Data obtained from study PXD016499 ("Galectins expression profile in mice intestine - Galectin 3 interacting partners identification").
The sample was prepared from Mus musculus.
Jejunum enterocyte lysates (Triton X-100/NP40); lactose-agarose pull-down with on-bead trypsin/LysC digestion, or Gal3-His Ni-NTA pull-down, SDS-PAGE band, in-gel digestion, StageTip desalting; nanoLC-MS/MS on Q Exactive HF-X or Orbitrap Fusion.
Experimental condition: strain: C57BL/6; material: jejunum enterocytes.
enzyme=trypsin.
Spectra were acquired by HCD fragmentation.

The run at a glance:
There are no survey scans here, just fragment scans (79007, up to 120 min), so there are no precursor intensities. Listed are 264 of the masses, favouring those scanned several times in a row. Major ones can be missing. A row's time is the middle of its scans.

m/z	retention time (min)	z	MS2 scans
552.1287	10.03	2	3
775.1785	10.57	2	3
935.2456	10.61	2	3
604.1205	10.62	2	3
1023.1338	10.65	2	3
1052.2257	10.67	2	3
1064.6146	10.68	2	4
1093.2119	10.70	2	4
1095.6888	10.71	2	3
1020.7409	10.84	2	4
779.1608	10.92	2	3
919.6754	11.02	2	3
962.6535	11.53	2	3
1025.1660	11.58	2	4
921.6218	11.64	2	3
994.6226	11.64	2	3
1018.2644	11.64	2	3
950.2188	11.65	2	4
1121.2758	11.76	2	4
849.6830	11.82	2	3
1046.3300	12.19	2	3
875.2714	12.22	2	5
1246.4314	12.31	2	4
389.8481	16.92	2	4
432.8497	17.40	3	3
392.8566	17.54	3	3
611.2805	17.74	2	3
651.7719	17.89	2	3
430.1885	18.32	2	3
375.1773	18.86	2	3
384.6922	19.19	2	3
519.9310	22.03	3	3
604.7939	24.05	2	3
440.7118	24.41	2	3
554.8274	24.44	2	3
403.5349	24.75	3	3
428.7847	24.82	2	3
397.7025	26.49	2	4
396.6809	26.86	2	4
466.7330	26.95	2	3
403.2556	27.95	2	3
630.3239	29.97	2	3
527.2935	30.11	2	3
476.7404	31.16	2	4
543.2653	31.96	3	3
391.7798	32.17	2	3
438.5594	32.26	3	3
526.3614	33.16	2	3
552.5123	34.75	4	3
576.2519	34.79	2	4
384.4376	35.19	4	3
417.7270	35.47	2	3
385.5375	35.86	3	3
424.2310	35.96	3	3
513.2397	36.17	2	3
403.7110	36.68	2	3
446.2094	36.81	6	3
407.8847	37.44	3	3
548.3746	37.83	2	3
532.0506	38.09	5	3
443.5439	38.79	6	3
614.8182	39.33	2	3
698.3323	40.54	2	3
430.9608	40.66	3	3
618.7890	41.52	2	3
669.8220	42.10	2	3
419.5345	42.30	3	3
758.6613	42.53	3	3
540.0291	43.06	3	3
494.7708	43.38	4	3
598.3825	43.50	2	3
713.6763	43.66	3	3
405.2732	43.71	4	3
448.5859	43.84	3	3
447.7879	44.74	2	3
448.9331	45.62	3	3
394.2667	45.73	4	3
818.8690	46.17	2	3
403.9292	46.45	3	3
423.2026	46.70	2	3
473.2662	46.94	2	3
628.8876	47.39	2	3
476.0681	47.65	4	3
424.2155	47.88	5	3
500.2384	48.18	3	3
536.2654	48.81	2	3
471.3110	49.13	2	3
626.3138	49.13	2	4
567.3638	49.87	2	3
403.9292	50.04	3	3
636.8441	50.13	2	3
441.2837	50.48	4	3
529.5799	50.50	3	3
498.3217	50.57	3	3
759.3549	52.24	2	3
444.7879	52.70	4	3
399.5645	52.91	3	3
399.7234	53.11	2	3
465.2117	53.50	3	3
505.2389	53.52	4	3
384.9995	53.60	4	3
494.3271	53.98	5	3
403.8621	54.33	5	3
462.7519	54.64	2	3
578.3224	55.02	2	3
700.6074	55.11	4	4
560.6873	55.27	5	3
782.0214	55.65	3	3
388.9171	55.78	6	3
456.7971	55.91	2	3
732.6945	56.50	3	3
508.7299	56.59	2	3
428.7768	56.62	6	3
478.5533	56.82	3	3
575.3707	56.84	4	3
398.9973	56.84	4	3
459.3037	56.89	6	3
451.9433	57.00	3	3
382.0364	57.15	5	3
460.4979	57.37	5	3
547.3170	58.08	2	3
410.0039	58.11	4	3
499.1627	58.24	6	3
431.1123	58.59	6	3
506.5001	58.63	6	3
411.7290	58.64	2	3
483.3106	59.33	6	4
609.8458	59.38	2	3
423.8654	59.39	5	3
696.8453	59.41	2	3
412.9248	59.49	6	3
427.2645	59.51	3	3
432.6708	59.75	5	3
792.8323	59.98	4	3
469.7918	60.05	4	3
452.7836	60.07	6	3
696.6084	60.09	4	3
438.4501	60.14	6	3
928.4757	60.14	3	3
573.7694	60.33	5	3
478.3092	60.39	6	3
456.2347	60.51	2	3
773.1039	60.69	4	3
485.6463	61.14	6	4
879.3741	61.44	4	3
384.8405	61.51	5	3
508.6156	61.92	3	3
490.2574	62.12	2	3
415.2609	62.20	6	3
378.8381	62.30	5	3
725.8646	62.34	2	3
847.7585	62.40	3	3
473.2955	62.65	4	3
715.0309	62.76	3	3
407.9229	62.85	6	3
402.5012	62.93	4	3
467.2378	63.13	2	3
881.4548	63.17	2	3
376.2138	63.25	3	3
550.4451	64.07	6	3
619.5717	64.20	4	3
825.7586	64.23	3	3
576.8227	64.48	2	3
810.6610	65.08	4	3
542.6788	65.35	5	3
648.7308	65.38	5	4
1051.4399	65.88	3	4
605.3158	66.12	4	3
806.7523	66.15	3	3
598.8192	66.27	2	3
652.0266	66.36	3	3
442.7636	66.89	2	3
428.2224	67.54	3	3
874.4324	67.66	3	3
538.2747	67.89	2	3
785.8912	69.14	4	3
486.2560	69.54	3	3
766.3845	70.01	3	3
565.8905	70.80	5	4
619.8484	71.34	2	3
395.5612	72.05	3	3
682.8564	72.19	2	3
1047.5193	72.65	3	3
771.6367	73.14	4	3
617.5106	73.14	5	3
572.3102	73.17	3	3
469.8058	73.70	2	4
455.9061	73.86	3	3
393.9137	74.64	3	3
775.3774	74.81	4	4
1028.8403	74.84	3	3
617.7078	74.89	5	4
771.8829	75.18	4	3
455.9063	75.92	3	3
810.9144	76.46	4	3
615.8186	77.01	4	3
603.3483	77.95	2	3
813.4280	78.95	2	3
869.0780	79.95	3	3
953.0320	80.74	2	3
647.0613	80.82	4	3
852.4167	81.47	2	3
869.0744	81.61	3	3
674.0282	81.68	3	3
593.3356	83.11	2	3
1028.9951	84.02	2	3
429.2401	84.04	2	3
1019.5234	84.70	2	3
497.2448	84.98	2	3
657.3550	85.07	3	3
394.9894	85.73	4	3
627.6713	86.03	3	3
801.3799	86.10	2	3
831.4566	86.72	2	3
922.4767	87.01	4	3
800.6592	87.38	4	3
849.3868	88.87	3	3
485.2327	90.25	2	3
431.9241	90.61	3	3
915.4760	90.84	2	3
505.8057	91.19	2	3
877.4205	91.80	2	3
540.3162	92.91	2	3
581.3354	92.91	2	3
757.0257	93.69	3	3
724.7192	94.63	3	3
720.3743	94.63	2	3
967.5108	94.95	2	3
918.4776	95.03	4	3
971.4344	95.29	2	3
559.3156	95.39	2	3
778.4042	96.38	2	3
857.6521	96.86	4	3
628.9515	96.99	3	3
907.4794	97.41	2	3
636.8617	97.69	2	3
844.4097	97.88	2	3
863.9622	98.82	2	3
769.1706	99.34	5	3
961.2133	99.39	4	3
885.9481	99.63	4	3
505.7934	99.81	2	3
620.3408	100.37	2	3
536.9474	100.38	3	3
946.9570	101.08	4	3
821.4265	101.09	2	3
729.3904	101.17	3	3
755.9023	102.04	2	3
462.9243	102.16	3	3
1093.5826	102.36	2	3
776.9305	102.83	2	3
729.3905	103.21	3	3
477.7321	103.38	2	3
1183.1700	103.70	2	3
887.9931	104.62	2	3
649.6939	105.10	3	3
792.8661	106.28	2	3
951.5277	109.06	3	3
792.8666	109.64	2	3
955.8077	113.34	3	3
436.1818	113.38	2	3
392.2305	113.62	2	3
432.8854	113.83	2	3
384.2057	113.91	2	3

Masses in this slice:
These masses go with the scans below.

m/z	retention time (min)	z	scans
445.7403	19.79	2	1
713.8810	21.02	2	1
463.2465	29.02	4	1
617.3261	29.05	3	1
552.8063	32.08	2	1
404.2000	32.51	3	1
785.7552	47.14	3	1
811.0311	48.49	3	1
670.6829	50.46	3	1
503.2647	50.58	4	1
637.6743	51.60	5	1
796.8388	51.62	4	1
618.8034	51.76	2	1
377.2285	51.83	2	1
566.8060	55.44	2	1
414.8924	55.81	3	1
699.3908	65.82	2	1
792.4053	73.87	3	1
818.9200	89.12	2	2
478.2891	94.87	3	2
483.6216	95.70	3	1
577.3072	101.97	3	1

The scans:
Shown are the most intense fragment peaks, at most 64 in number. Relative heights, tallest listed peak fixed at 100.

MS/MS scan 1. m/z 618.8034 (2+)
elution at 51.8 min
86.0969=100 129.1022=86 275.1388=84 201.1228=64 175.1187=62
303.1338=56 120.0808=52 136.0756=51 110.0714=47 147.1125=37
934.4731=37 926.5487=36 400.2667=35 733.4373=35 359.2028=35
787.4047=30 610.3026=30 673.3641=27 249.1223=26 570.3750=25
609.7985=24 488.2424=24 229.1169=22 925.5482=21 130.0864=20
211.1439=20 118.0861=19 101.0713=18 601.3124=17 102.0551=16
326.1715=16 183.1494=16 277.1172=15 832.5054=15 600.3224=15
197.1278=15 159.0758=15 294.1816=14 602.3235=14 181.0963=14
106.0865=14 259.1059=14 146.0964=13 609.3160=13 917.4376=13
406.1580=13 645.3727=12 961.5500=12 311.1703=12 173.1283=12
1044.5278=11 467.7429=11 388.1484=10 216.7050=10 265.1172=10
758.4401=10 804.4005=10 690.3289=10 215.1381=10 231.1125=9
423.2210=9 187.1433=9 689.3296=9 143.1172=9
Candidate: (+26.02)-EFFNGKEPSR
Confidence: leaning, 75%
Lower-ranked matches: another sequence or form (doubtful, 25%)
Peak assignments: 102.06 imm E; 120.08 imm F; 175.12 y(1); 275.14 a(2); 303.13 b(2); 359.20 y(3); 467.74 y(8)++; 488.24 y(4); 609.80 parent-H2O++; 610.30 parent-H2O++ iso1; 673.36 y(6); 787.40 y(7); 934.47 y(8)

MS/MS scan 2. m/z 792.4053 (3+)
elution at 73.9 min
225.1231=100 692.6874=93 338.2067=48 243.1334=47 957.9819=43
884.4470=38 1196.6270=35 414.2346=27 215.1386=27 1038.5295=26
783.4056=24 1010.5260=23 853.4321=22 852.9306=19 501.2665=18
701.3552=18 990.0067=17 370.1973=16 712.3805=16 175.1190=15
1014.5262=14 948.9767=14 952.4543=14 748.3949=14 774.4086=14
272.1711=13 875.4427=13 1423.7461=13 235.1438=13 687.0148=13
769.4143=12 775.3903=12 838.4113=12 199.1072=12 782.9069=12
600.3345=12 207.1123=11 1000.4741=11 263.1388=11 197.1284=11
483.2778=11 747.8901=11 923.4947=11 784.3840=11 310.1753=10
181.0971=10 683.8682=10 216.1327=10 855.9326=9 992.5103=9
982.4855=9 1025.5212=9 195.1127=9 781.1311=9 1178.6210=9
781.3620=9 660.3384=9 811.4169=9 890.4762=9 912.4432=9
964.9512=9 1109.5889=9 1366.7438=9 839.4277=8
Candidate: ADIPPNETPLYLVNHGESGPVR
Confidence: fairly confident, 90%
Peak assignments: 175.12 y(1); 692.69 y(19)+++; 701.36 y(7); 712.38 y(13)-NH3++; 769.41 y(14)++; 811.42 y(15)-NH3++; 838.41 y(8); 875.44 y(16)-H2O++; 884.45 y(16)++; 952.45 y(9); 990.01 y(18)++; 1038.53 y(19)++; 1423.75 b(13)

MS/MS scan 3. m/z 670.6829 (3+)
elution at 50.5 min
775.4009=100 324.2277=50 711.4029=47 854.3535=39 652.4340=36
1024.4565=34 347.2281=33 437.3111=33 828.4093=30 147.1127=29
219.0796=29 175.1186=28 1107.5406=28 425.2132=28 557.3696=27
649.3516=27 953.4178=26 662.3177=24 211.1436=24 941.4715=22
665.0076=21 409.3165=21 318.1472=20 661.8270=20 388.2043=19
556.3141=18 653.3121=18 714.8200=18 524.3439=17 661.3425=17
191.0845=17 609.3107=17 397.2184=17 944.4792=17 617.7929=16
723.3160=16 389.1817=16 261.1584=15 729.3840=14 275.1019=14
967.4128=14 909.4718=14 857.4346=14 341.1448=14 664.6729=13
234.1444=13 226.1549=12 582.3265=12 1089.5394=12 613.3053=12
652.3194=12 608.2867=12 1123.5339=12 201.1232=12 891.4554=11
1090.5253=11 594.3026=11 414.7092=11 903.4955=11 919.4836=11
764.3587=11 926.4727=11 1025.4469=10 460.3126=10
Candidate: KPDQIFQSYKPGEVM(+15.99)VK
Confidence: confident, 99%
Peak assignments: 147.11 y(1); 226.15 b(2); 341.14 internal-PDQ; 388.20 y(7)++; 582.33 b(5); 649.35 parent-CH4SO+++; 664.67 parent-H2O+++; 665.01 parent-NH3+++; 711.40 y(7)-CH4SO; 729.38 b(6); 775.40 y(7); 903.50 y(8); 909.47 y(16)-CH4SO++; 926.47 b(8)-H2O; 941.47 y(16)++; 944.48 b(8); 1089.54 b(9)-H2O; 1090.53 b(9)-NH3; 1107.54 b(9)

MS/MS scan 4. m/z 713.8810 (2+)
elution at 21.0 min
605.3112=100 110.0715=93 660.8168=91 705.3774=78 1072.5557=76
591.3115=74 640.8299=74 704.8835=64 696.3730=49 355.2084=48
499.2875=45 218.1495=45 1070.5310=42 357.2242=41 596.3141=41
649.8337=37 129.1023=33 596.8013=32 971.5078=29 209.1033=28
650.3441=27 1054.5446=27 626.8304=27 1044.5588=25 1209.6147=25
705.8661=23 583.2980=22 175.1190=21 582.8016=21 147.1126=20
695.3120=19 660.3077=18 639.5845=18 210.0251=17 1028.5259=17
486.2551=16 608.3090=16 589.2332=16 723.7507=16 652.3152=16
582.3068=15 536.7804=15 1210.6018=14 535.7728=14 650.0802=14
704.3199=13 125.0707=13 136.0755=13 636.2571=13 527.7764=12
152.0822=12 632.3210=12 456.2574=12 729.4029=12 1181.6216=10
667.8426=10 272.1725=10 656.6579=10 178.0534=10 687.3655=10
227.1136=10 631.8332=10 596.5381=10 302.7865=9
Candidate: LSRPFQNQTHAK
Confidence: confident, 99%
Peak assignments: 110.07 imm H; 129.10 y(1)-H2O; 147.11 y(1); 209.10 internal-HA; 218.15 y(2); 355.21 y(3); 357.22 b(3); 456.26 y(4); 486.26 b(8)++; 527.78 b(9)-H2O++; 535.77 y(9)++; 536.78 b(9)++; 596.80 b(10)-NH3++; 605.31 b(10)++; 632.32 b(11)-NH3++; 640.83 b(11)++; 704.88 parent-H2O++; 705.38 parent-NH3++; 729.40 b(6); 971.51 b(8); 1044.56 a(9); 1054.54 b(9)-H2O; 1070.53 y(9); 1072.56 b(9); 1181.62 a(10); 1209.61 b(10)

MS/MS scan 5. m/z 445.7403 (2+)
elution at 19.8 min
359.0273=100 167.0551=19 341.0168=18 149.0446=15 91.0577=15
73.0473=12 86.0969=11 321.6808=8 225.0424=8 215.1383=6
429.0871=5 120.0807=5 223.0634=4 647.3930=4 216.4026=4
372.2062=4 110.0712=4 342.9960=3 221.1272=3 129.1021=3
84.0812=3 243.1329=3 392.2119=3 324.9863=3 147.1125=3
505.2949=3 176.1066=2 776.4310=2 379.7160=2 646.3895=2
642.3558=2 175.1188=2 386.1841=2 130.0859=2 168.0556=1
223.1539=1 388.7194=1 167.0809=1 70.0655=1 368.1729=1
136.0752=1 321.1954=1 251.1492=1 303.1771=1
Candidate: FTHITSGK
Confidence: confident, 99%
Peak assignments: 84.08 imm K-NH3; 86.10 imm L/I; 110.07 imm H; 120.08 imm F; 129.10 y(1)-H2O; 130.09 y(1)-NH3; 147.11 y(1); 221.13 a(2); 321.68 y(6)++; 368.17 b(3)-H2O; 372.21 y(7)++; 386.18 b(3); 392.21 y(4); 505.29 y(5); 642.36 y(6)

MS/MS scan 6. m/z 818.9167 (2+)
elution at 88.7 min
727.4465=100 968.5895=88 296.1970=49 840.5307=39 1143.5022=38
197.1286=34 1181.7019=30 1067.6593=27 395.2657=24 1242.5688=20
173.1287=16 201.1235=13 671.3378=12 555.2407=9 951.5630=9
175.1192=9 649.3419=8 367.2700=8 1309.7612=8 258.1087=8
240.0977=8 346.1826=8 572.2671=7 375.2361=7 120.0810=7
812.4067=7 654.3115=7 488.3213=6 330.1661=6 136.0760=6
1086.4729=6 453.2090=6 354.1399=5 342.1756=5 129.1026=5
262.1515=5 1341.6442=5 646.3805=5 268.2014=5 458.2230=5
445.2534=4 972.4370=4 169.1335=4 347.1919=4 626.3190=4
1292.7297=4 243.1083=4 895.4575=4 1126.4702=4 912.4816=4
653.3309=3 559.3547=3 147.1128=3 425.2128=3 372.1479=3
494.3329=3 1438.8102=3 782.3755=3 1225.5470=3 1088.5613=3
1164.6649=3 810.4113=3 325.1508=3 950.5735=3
Candidate: (+26.02)-IGVVVGNC(+57.02)YGFVGNR
Confidence: fairly confident, 85%
Lower-ranked matches: another sequence or form (doubtful, 15%)
Peak assignments: 120.08 imm F; 136.08 imm Y; 169.13 a(2); 175.12 y(1); 197.13 b(2); 268.20 a(3); 296.20 b(3); 346.18 y(3); 367.27 a(4); 395.27 b(4); 445.25 y(4); 494.33 b(5); 649.34 y(6); 810.41 parent-NH3++; 812.41 y(7); 972.44 y(8); 1086.47 y(9); 1126.47 y(10)-NH3; 1143.50 y(10); 1225.55 y(11)-NH3; 1242.57 y(11); 1341.64 y(12)

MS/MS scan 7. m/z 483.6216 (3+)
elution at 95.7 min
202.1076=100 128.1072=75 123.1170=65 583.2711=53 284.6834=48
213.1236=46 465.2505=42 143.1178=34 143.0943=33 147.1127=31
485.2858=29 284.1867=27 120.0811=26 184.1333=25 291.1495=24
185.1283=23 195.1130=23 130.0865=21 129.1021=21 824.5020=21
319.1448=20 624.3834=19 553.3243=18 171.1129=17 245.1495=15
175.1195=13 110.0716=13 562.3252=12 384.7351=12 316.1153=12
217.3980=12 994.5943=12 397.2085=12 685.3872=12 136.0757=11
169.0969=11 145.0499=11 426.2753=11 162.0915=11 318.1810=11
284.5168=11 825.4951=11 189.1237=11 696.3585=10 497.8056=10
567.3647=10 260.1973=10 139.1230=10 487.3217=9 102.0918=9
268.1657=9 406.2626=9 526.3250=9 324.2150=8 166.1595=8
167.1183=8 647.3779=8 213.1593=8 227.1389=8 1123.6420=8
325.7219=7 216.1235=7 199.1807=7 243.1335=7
Candidate: (+42.01)-LGIEGLSLHNILK
Confidence: leaning, 80%
Lower-ranked matches: another sequence or form (doubtful, 20%)
Peak assignments: 110.07 imm H; 128.11 a(1); 129.10 y(1)-H2O; 130.09 y(1)-NH3; 147.11 y(1); 185.13 a(2); 195.11 b(2)-H2O; 213.12 b(2); 260.20 y(2); 487.32 y(4); 497.81 y(9)++; 553.32 y(10)-H2O++; 562.33 y(10)++; 624.38 y(5); 647.38 y(12)++; 824.50 y(7); 994.59 y(9); 1123.64 y(10)

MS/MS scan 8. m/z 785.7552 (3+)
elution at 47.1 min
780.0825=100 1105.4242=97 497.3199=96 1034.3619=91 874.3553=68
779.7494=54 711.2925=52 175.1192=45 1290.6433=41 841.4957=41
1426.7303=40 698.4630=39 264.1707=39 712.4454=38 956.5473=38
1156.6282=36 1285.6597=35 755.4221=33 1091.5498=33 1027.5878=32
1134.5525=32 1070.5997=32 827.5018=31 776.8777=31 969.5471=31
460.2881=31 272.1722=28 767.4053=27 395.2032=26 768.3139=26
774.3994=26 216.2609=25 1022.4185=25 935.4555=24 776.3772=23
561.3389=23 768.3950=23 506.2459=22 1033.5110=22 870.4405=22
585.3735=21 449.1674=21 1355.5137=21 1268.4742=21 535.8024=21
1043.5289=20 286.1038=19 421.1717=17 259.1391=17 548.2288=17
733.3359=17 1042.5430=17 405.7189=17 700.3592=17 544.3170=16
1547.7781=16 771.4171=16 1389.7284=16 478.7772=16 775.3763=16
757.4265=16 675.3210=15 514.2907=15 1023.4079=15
Candidate: RLTTIIEEAEETQESKPKPR
Confidence: confident, 99%
Peak assignments: 175.12 y(1); 272.17 y(2); 478.78 b(8)++; 497.32 y(4); 514.29 b(9)++; 535.80 y(9)++; 585.37 b(5); 698.46 b(6); 700.36 y(12)++; 712.45 y(6); 779.75 parent-H2O+++; 780.08 parent-NH3+++; 827.50 b(7); 841.50 y(7); 956.55 b(8); 969.55 y(8); 1027.59 b(9); 1042.54 b(18)++; 1043.53 y(18)++; 1070.60 y(9); 1091.55 y(19)-NH3++; 1156.63 b(10); 1285.66 b(11)
Another precursor seems to contribute: ESSYAC(+57.02)YYDEER/2 at m/z 786.30, with 548.23 y(4); 711.29 y(5); 874.36 y(6); 1105.42 y(8)

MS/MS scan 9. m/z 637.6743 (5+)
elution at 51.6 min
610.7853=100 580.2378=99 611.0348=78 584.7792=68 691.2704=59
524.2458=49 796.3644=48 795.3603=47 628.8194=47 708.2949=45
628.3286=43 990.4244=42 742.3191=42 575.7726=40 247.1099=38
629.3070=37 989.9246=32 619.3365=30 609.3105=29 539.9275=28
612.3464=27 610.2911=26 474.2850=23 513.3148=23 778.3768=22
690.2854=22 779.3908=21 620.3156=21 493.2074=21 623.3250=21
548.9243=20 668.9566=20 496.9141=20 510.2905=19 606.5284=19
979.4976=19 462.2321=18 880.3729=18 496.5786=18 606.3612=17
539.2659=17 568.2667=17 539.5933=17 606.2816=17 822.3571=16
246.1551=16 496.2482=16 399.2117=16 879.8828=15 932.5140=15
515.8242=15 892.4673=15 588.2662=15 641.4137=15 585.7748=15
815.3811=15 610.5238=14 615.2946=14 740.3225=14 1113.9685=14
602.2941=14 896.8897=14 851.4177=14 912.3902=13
Candidate: unknown

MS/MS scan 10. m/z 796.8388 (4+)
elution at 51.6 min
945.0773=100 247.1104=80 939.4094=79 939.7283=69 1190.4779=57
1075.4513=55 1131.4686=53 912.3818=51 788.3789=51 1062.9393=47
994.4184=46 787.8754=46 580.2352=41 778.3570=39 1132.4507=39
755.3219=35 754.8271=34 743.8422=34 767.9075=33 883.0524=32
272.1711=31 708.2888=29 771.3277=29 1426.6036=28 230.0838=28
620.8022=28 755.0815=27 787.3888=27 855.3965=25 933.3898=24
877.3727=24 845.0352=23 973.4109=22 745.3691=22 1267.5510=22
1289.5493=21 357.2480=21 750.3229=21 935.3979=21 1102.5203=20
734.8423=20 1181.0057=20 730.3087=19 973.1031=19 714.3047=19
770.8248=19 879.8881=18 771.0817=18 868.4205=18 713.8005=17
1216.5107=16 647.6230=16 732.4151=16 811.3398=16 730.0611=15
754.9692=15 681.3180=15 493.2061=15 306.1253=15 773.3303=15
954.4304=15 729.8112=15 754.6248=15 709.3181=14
Candidate: VM(+15.99)WNTAVH(+57.02)SEFMHDHVDYGFQSC(+57.02)EGK
Confidence: doubtful, 10%
Lower-ranked matches: VM(+15.99)WNTAVHSEFMH(+57.02)DHVDYGFQSC(+57.02)EGK (doubtful, 10%); VM(+15.99)WNTAVHSEFM(+57.02)HDHVDYGFQSC(+57.02)EGK (doubtful, 5%); VM(+15.99)WNTAVHSE(+57.02)FMHDHVDYGFQSC(+57.02)EGK (doubtful, 5%); another sequence or form (leaning, 70%)
Peak assignments for the leading candidate: 247.11 b(2); 493.21 y(4); 580.24 y(5); 708.29 y(6); 713.80 y(12)++; 714.30 y(12)++ iso1; 771.33 y(13)++; 879.89 b(14)++; 912.38 y(8); 939.41 b(15)-H2O++; 994.42 b(24)+++; 1075.45 y(9); 1190.48 y(10); 1289.55 y(11); 1426.60 y(12)

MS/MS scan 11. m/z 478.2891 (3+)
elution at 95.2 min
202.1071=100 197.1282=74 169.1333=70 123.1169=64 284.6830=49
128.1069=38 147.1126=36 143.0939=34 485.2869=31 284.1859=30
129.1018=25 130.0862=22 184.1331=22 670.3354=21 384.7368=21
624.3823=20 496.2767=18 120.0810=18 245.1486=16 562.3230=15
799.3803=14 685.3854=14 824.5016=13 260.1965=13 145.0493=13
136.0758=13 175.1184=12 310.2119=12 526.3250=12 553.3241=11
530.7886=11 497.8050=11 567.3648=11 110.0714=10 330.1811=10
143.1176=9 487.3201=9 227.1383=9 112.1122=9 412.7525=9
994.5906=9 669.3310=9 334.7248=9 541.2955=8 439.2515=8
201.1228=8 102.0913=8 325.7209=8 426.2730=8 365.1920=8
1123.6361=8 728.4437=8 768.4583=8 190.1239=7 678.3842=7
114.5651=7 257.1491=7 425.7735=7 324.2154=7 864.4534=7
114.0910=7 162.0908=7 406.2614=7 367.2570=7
Candidate: (+26.02)-LGIEGLSLHNILK
Confidence: fairly confident, 90%
Peak assignments: 110.07 imm H; 112.11 a(1); 129.10 y(1)-H2O; 130.09 y(1)-NH3; 147.11 y(1); 169.13 a(2); 197.13 b(2); 260.20 y(2); 310.21 b(3); 365.19 internal-LHN; 412.75 y(7)++; 439.25 b(4); 487.32 y(4); 496.28 b(5); 497.81 y(9)++; 530.79 b(10)++; 553.32 y(10)-H2O++; 562.32 y(10)++; 624.38 y(5); 678.38 b(7)-H2O; 824.50 y(7); 994.59 y(9); 1123.64 y(10)

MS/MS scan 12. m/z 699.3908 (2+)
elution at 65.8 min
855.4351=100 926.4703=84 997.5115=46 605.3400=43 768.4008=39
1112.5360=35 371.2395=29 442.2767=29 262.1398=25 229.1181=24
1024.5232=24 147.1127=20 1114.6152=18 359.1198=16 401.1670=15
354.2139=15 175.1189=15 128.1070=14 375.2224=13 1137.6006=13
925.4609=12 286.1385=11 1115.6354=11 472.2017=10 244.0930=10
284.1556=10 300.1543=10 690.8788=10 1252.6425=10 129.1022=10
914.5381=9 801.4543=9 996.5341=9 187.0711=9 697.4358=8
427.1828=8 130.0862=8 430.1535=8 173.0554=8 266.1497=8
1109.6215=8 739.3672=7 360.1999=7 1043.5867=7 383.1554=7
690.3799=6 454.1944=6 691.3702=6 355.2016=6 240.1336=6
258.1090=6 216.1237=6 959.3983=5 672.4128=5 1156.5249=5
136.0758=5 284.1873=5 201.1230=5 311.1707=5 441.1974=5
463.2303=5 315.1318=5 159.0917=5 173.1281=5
Candidate: (+42.01)-LQAEIEALKGQR
Confidence: doubtful, 35%
Lower-ranked matches: another sequence or form (leaning, 65%)
Peak assignments: 128.11 a(1); 175.12 y(1); 266.15 b(2)-H2O; 284.16 b(2); 355.20 b(3); 360.20 y(3); 672.41 y(6); 690.38 parent-H2O++; 690.88 parent-NH3++; 801.45 y(7); 914.54 y(8); 1043.59 y(9); 1114.62 y(10)

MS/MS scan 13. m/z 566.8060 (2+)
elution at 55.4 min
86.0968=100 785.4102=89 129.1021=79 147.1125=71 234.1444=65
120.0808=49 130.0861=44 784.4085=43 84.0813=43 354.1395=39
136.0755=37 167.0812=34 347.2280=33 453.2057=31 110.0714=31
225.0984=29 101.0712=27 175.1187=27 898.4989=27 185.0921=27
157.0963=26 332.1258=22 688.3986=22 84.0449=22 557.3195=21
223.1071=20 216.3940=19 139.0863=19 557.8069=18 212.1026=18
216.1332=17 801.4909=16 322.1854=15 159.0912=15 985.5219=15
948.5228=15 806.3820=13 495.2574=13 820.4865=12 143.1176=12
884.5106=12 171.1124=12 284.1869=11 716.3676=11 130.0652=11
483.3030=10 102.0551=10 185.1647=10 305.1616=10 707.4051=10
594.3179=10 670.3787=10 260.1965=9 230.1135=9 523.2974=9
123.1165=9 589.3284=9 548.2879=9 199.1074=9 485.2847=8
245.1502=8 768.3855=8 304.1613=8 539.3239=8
Candidate: (+42.01)-AAM(+15.99)IVNQLSK
Confidence: fairly confident, 85%
Lower-ranked matches: another sequence or form (doubtful, 15%)
Peak assignments: 84.04 imm Q-NH3; 84.08 imm K-NH3; 86.10 imm L/I; 101.07 imm Q; 129.10 y(1)-H2O; 130.09 y(1)-NH3; 147.11 y(1); 157.10 a(2); 167.08 b(2)-H2O; 185.09 b(2); 216.13 y(2)-H2O; 234.14 y(2); 332.13 b(3); 347.23 y(3); 589.33 y(5); 688.40 y(6); 948.52 y(8)

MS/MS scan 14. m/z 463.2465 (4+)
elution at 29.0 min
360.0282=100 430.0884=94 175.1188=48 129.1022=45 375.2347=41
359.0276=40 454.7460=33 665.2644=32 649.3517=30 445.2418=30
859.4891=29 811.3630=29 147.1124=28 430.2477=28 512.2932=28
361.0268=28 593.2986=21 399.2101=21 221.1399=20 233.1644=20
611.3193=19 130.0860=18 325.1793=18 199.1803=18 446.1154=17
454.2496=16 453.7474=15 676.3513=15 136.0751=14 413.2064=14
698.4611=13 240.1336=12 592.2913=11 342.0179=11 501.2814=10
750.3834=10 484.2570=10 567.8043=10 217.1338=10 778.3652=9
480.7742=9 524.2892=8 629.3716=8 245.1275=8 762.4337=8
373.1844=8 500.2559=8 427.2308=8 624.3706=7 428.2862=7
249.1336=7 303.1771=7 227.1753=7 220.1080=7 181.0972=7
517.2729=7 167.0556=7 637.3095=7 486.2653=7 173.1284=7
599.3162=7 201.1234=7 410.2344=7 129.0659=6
Candidate: QKPFQSSSTPLHLSHR
Confidence: confident, 99%
Peak assignments: 175.12 y(1); 240.13 b(2)-NH3; 325.18 y(5)++; 373.18 internal-PFQ; 399.21 y(3); 430.25 y(7)++; 480.77 y(8)++; 484.26 b(4)-NH3; 501.28 b(4); 512.29 y(4); 524.29 y(9)++; 567.80 y(10)++; 611.32 y(11)++; 649.35 y(5); 762.43 y(6); 859.49 y(7)

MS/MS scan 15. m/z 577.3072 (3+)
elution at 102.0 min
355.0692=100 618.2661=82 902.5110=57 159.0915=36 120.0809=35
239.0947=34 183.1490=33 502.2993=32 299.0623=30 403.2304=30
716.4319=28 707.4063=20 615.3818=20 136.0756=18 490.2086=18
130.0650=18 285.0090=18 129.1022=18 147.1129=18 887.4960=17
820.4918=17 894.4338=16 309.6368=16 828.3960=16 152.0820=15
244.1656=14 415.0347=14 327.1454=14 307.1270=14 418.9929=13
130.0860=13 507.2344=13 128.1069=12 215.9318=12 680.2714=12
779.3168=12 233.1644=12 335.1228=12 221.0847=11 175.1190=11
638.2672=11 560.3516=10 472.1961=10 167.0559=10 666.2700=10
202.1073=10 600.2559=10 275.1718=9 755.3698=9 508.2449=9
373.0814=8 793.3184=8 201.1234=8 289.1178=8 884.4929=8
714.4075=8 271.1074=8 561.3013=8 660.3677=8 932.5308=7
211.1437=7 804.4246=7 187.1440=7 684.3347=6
Candidate: (+42.01)-HFYQPIWTLVGAGAK
Confidence: fairly confident, 85%
Lower-ranked matches: another sequence or form (doubtful, 15%)
Peak assignments: 120.08 imm F; 129.10 y(1)-H2O; 130.09 y(1)-NH3; 136.08 imm Y; 147.11 y(1); 152.08 a(1); 159.09 imm W; 183.15 internal-PI-CO; 201.12 y(2)-NH3; 211.14 internal-PI; 275.17 y(3); 309.64 b(4)++; 327.15 b(2); 403.23 y(5); 472.20 b(3)-H2O; 490.21 b(3); 502.30 y(6); 600.26 b(4)-H2O; 615.38 y(7); 618.27 b(4); 716.43 y(8); 884.49 y(9)-H2O; 902.51 y(9)

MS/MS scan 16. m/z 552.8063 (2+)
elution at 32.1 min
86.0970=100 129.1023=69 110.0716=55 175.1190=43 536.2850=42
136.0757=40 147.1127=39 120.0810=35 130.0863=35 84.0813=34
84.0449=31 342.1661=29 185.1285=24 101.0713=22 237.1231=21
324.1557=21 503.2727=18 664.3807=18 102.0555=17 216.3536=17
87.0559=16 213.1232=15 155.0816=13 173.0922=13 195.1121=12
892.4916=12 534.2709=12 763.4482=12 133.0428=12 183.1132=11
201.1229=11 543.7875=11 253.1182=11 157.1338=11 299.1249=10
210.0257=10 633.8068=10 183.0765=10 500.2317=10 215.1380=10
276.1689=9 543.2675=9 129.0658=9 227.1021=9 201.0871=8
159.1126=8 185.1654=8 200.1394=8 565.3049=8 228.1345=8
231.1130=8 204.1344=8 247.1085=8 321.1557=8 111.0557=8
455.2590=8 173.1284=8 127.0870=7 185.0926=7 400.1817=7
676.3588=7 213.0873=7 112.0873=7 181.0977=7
Candidate: (+26.02)-VSEVKPTYR
Confidence: tentative, 45%
Lower-ranked matches: another sequence or form (tentative, 55%)
Peak assignments: 84.04 imm E-H2O; 84.08 imm K-NH3; 102.06 imm E; 112.09 imm R-NH3; 136.08 imm Y; 175.12 y(1); 185.13 a(2); 195.11 b(2)-H2O; 213.12 b(2); 321.16 y(2)-NH3; 324.16 b(3)-H2O; 342.17 b(3); 536.29 y(4); 664.38 y(5); 763.45 y(6); 892.49 y(7)

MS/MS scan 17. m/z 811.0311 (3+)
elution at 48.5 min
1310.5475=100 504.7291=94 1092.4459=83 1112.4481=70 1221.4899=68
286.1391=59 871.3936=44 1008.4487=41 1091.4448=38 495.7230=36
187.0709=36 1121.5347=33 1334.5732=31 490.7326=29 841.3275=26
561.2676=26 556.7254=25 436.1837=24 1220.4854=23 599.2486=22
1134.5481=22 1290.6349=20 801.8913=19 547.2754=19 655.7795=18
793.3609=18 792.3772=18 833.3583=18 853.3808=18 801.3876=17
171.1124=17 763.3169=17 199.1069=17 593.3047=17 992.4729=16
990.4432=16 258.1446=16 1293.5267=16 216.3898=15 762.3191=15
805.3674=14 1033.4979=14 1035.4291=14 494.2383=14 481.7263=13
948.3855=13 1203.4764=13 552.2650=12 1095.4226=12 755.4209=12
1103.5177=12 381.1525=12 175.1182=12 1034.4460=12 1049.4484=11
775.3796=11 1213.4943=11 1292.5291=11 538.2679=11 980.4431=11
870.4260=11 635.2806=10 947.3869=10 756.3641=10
Candidate: EGGHIVYDHLPTPSSPHESENE
Confidence: confident, 99%
Peak assignments: 171.11 internal-PT-CO; 187.07 b(2); 199.11 internal-PT; 286.14 internal-TPS; 381.15 b(4); 494.24 b(5); 495.72 b(9)-H2O++; 504.73 b(9)++; 552.27 b(10)-H2O++; 556.73 y(10)++; 561.27 b(10)++; 593.30 b(6); 635.28 internal-PSSPHE; 655.78 y(12)++; 756.36 b(7); 805.37 parent-NH3+++; 841.33 y(7); 853.38 b(8)-H2O; 871.39 b(8); 990.44 b(9)-H2O; 1008.45 b(9); 1095.42 y(10)-NH3; 1103.52 b(10)-H2O; 1112.45 y(10); 1121.53 b(10); 1213.49 y(11); 1292.53 y(12)-H2O; 1293.53 y(12)-NH3; 1310.55 y(12)

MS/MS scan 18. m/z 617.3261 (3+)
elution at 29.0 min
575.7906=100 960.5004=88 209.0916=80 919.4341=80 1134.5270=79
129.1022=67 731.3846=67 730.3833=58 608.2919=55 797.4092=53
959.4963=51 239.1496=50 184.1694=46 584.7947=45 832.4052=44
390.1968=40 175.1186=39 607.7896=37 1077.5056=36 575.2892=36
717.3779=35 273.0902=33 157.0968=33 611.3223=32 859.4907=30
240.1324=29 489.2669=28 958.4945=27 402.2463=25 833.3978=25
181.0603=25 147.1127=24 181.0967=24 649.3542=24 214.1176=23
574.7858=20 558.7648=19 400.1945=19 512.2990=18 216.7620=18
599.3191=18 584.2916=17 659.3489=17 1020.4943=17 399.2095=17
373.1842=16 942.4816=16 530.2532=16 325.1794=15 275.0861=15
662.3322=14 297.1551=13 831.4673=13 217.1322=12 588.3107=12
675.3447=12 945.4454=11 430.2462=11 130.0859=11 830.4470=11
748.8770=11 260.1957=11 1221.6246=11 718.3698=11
The same neutral mass as scan 14, in a different charge state and at about the same time. The peaks in common include scan 14's y(1), y(3), y(4), y(5), y(5)++, y(7), y(7)++ and y(11)++.
Candidate: QKPFQSSSTPLHLSHR
Confidence: confident, 99%
Peak assignments: 175.12 y(1); 239.15 b(2)-H2O; 240.13 b(2)-NH3; 325.18 y(5)++; 399.21 y(3); 430.25 y(7)++; 512.30 y(4); 611.32 y(11)++; 649.35 y(5); 675.34 y(12)++; 717.38 b(13)-H2O++; 748.88 y(13)++; 797.41 y(14)++; 859.49 y(7); 1221.62 y(11)
Another precursor seems to contribute: VGGTSDVEVNEK/2 at m/z 617.30, with 147.11 y(1); 157.10 b(2); 214.12 b(3); 390.20 y(3); 489.27 y(4); 832.41 y(7); 919.43 y(8); 1077.51 y(10); 1134.53 y(11)

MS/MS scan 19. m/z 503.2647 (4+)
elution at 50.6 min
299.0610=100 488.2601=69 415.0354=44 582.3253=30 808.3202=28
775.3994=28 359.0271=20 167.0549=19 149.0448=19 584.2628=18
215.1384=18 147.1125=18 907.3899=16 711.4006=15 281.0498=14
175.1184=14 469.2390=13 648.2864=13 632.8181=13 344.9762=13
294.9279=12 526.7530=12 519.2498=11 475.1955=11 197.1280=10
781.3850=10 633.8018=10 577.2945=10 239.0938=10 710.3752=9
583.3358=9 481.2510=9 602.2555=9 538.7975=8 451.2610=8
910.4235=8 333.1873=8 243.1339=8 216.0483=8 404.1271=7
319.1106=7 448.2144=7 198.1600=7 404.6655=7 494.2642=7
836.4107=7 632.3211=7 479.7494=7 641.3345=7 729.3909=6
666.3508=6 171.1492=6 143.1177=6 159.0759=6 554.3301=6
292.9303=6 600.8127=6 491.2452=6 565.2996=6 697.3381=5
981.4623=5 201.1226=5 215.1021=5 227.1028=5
Same neutral mass as scan 3, at another charge and at about the same time. Shared peaks include that scan's b(5), b(6), y(1) and y(7).
Candidate: KPDQIFQSYKPGEVM(+15.99)VK
Confidence: fairly confident, 90%
Peak assignments: 147.11 y(1); 198.16 a(2); 469.24 b(4); 554.33 a(5); 565.30 b(5)-NH3; 577.29 y(10)++; 582.33 b(5); 632.32 y(11)-H2O++; 632.82 y(11)-NH3++; 711.40 y(7)-CH4SO; 729.39 b(6); 775.40 y(7)

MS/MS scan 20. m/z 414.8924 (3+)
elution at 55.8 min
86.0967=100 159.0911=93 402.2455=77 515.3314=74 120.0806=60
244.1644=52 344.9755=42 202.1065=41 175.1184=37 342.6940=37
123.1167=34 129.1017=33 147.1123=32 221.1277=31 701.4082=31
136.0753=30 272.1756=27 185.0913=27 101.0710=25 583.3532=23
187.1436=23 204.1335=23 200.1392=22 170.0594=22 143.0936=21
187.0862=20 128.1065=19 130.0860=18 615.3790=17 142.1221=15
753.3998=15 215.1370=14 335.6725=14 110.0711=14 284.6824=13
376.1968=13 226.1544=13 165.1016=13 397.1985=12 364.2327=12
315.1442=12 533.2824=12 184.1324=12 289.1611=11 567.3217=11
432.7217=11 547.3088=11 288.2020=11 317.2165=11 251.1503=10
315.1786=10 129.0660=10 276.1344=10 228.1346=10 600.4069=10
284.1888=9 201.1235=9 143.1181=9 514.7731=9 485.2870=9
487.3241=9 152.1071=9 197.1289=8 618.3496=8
Candidate: LTFQWHSVPK
Confidence: confident, 99%
Peak assignments: 86.10 imm L/I; 101.07 imm Q; 110.07 imm H; 120.08 imm F; 129.10 y(1)-H2O; 130.09 y(1)-NH3; 147.11 y(1); 159.09 imm W; 187.14 a(2); 197.13 b(2)-H2O; 215.14 b(2); 226.15 y(2)-H2O; 244.16 y(2); 432.72 y(7)-NH3++; 567.32 y(5); 753.40 y(6)

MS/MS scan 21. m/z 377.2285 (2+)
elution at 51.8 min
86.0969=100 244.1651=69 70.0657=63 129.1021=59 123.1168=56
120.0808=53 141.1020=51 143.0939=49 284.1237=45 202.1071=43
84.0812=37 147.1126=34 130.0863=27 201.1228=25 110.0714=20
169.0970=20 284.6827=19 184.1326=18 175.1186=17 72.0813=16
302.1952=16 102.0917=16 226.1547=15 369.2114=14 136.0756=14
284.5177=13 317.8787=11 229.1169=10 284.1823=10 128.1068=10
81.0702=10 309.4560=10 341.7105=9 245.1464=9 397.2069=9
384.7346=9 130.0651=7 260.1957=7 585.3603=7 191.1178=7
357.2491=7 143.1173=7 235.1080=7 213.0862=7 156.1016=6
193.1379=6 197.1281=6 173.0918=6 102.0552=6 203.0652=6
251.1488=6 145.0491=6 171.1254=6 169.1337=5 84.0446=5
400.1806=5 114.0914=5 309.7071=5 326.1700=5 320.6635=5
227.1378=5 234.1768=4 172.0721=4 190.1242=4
Candidate: (+26.02)-AADILPK
Confidence: fairly confident, 85%
Lower-ranked matches: another sequence or form (doubtful, 15%)
Peak assignments: 70.07 imm P; 84.08 imm K-NH3; 86.10 imm L/I; 129.10 y(1)-H2O; 130.09 y(1)-NH3; 141.10 a(2); 147.11 y(1); 169.10 b(2); 226.15 y(2)-H2O; 227.14 y(2)-NH3; 244.17 y(2); 284.12 b(3); 357.25 y(3); 369.21 a(4); 397.21 b(4); 585.36 y(5)

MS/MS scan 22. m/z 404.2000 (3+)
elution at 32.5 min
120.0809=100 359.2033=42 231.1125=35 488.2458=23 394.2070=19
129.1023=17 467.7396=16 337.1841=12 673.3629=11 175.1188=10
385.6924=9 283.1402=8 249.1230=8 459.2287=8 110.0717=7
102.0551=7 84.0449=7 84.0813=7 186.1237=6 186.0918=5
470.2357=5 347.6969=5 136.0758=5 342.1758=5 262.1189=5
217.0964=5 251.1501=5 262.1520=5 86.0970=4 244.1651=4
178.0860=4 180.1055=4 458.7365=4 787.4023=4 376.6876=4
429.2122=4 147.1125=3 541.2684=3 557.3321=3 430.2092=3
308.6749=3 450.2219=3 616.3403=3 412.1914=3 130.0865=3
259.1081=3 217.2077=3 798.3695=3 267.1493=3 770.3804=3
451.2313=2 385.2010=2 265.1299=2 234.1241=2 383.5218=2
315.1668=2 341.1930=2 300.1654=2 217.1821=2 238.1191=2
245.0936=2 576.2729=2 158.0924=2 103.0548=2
Candidate: EFFNGKEPSR
Confidence: confident, 99%
Peak assignments: 84.04 imm E-H2O; 84.08 imm K-NH3; 102.06 a(1); 120.08 imm F; 158.09 y(1)-NH3; 175.12 y(1); 180.11 y(3)++; 186.12 internal-GK; 234.12 internal-FN-CO; 249.12 a(2); 259.11 b(2)-H2O; 262.12 internal-FN; 262.15 y(2); 300.17 internal-NGK; 308.67 y(5)++; 315.17 internal-GKE; 337.18 y(6)++; 341.19 y(3)-H2O; 342.18 y(3)-NH3; 359.20 y(3); 385.20 y(7)-H2O++; 385.69 y(7)-NH3++; 394.21 y(7)++; 429.21 internal-NGKE; 458.74 y(8)-H2O++; 459.23 y(8)-NH3++; 467.74 y(8)++; 470.24 y(4)-H2O; 488.25 y(4); 541.27 y(9)++; 616.34 y(5); 673.36 y(6); 770.38 y(7)-NH3; 787.40 y(7)

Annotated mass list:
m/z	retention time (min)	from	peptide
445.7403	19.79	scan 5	FTHITSGK
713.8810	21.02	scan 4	LSRPFQNQTHAK
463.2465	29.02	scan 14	QKPFQSSSTPLHLSHR
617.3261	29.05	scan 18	QKPFQSSSTPLHLSHR
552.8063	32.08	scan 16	(+26.02)-VSEVKPTYR (only a guess)
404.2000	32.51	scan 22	EFFNGKEPSR
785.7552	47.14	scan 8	RLTTIIEEAEETQESKPKPR
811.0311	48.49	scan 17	EGGHIVYDHLPTPSSPHESENE
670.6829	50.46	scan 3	KPDQIFQSYKPGEVM(+15.99)VK
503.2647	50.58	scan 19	KPDQIFQSYKPGEVM(+15.99)VK
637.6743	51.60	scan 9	no label
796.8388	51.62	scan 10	VM(+15.99)WNTAVH(+57.02)SEFMHDHVDYGFQSC(+57.02)EGK (only a guess)
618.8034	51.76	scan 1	(+26.02)-EFFNGKEPSR (uncertain)
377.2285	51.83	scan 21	(+26.02)-AADILPK
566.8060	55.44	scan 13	(+42.01)-AAM(+15.99)IVNQLSK
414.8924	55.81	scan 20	LTFQWHSVPK
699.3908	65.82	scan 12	(+42.01)-LQAEIEALKGQR (only a guess)
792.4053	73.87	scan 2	ADIPPNETPLYLVNHGESGPVR
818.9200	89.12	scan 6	(+26.02)-IGVVVGNC(+57.02)YGFVGNR
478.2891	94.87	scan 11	(+26.02)-LGIEGLSLHNILK
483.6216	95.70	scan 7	(+42.01)-LGIEGLSLHNILK (uncertain)
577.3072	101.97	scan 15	(+42.01)-HFYQPIWTLVGAGAK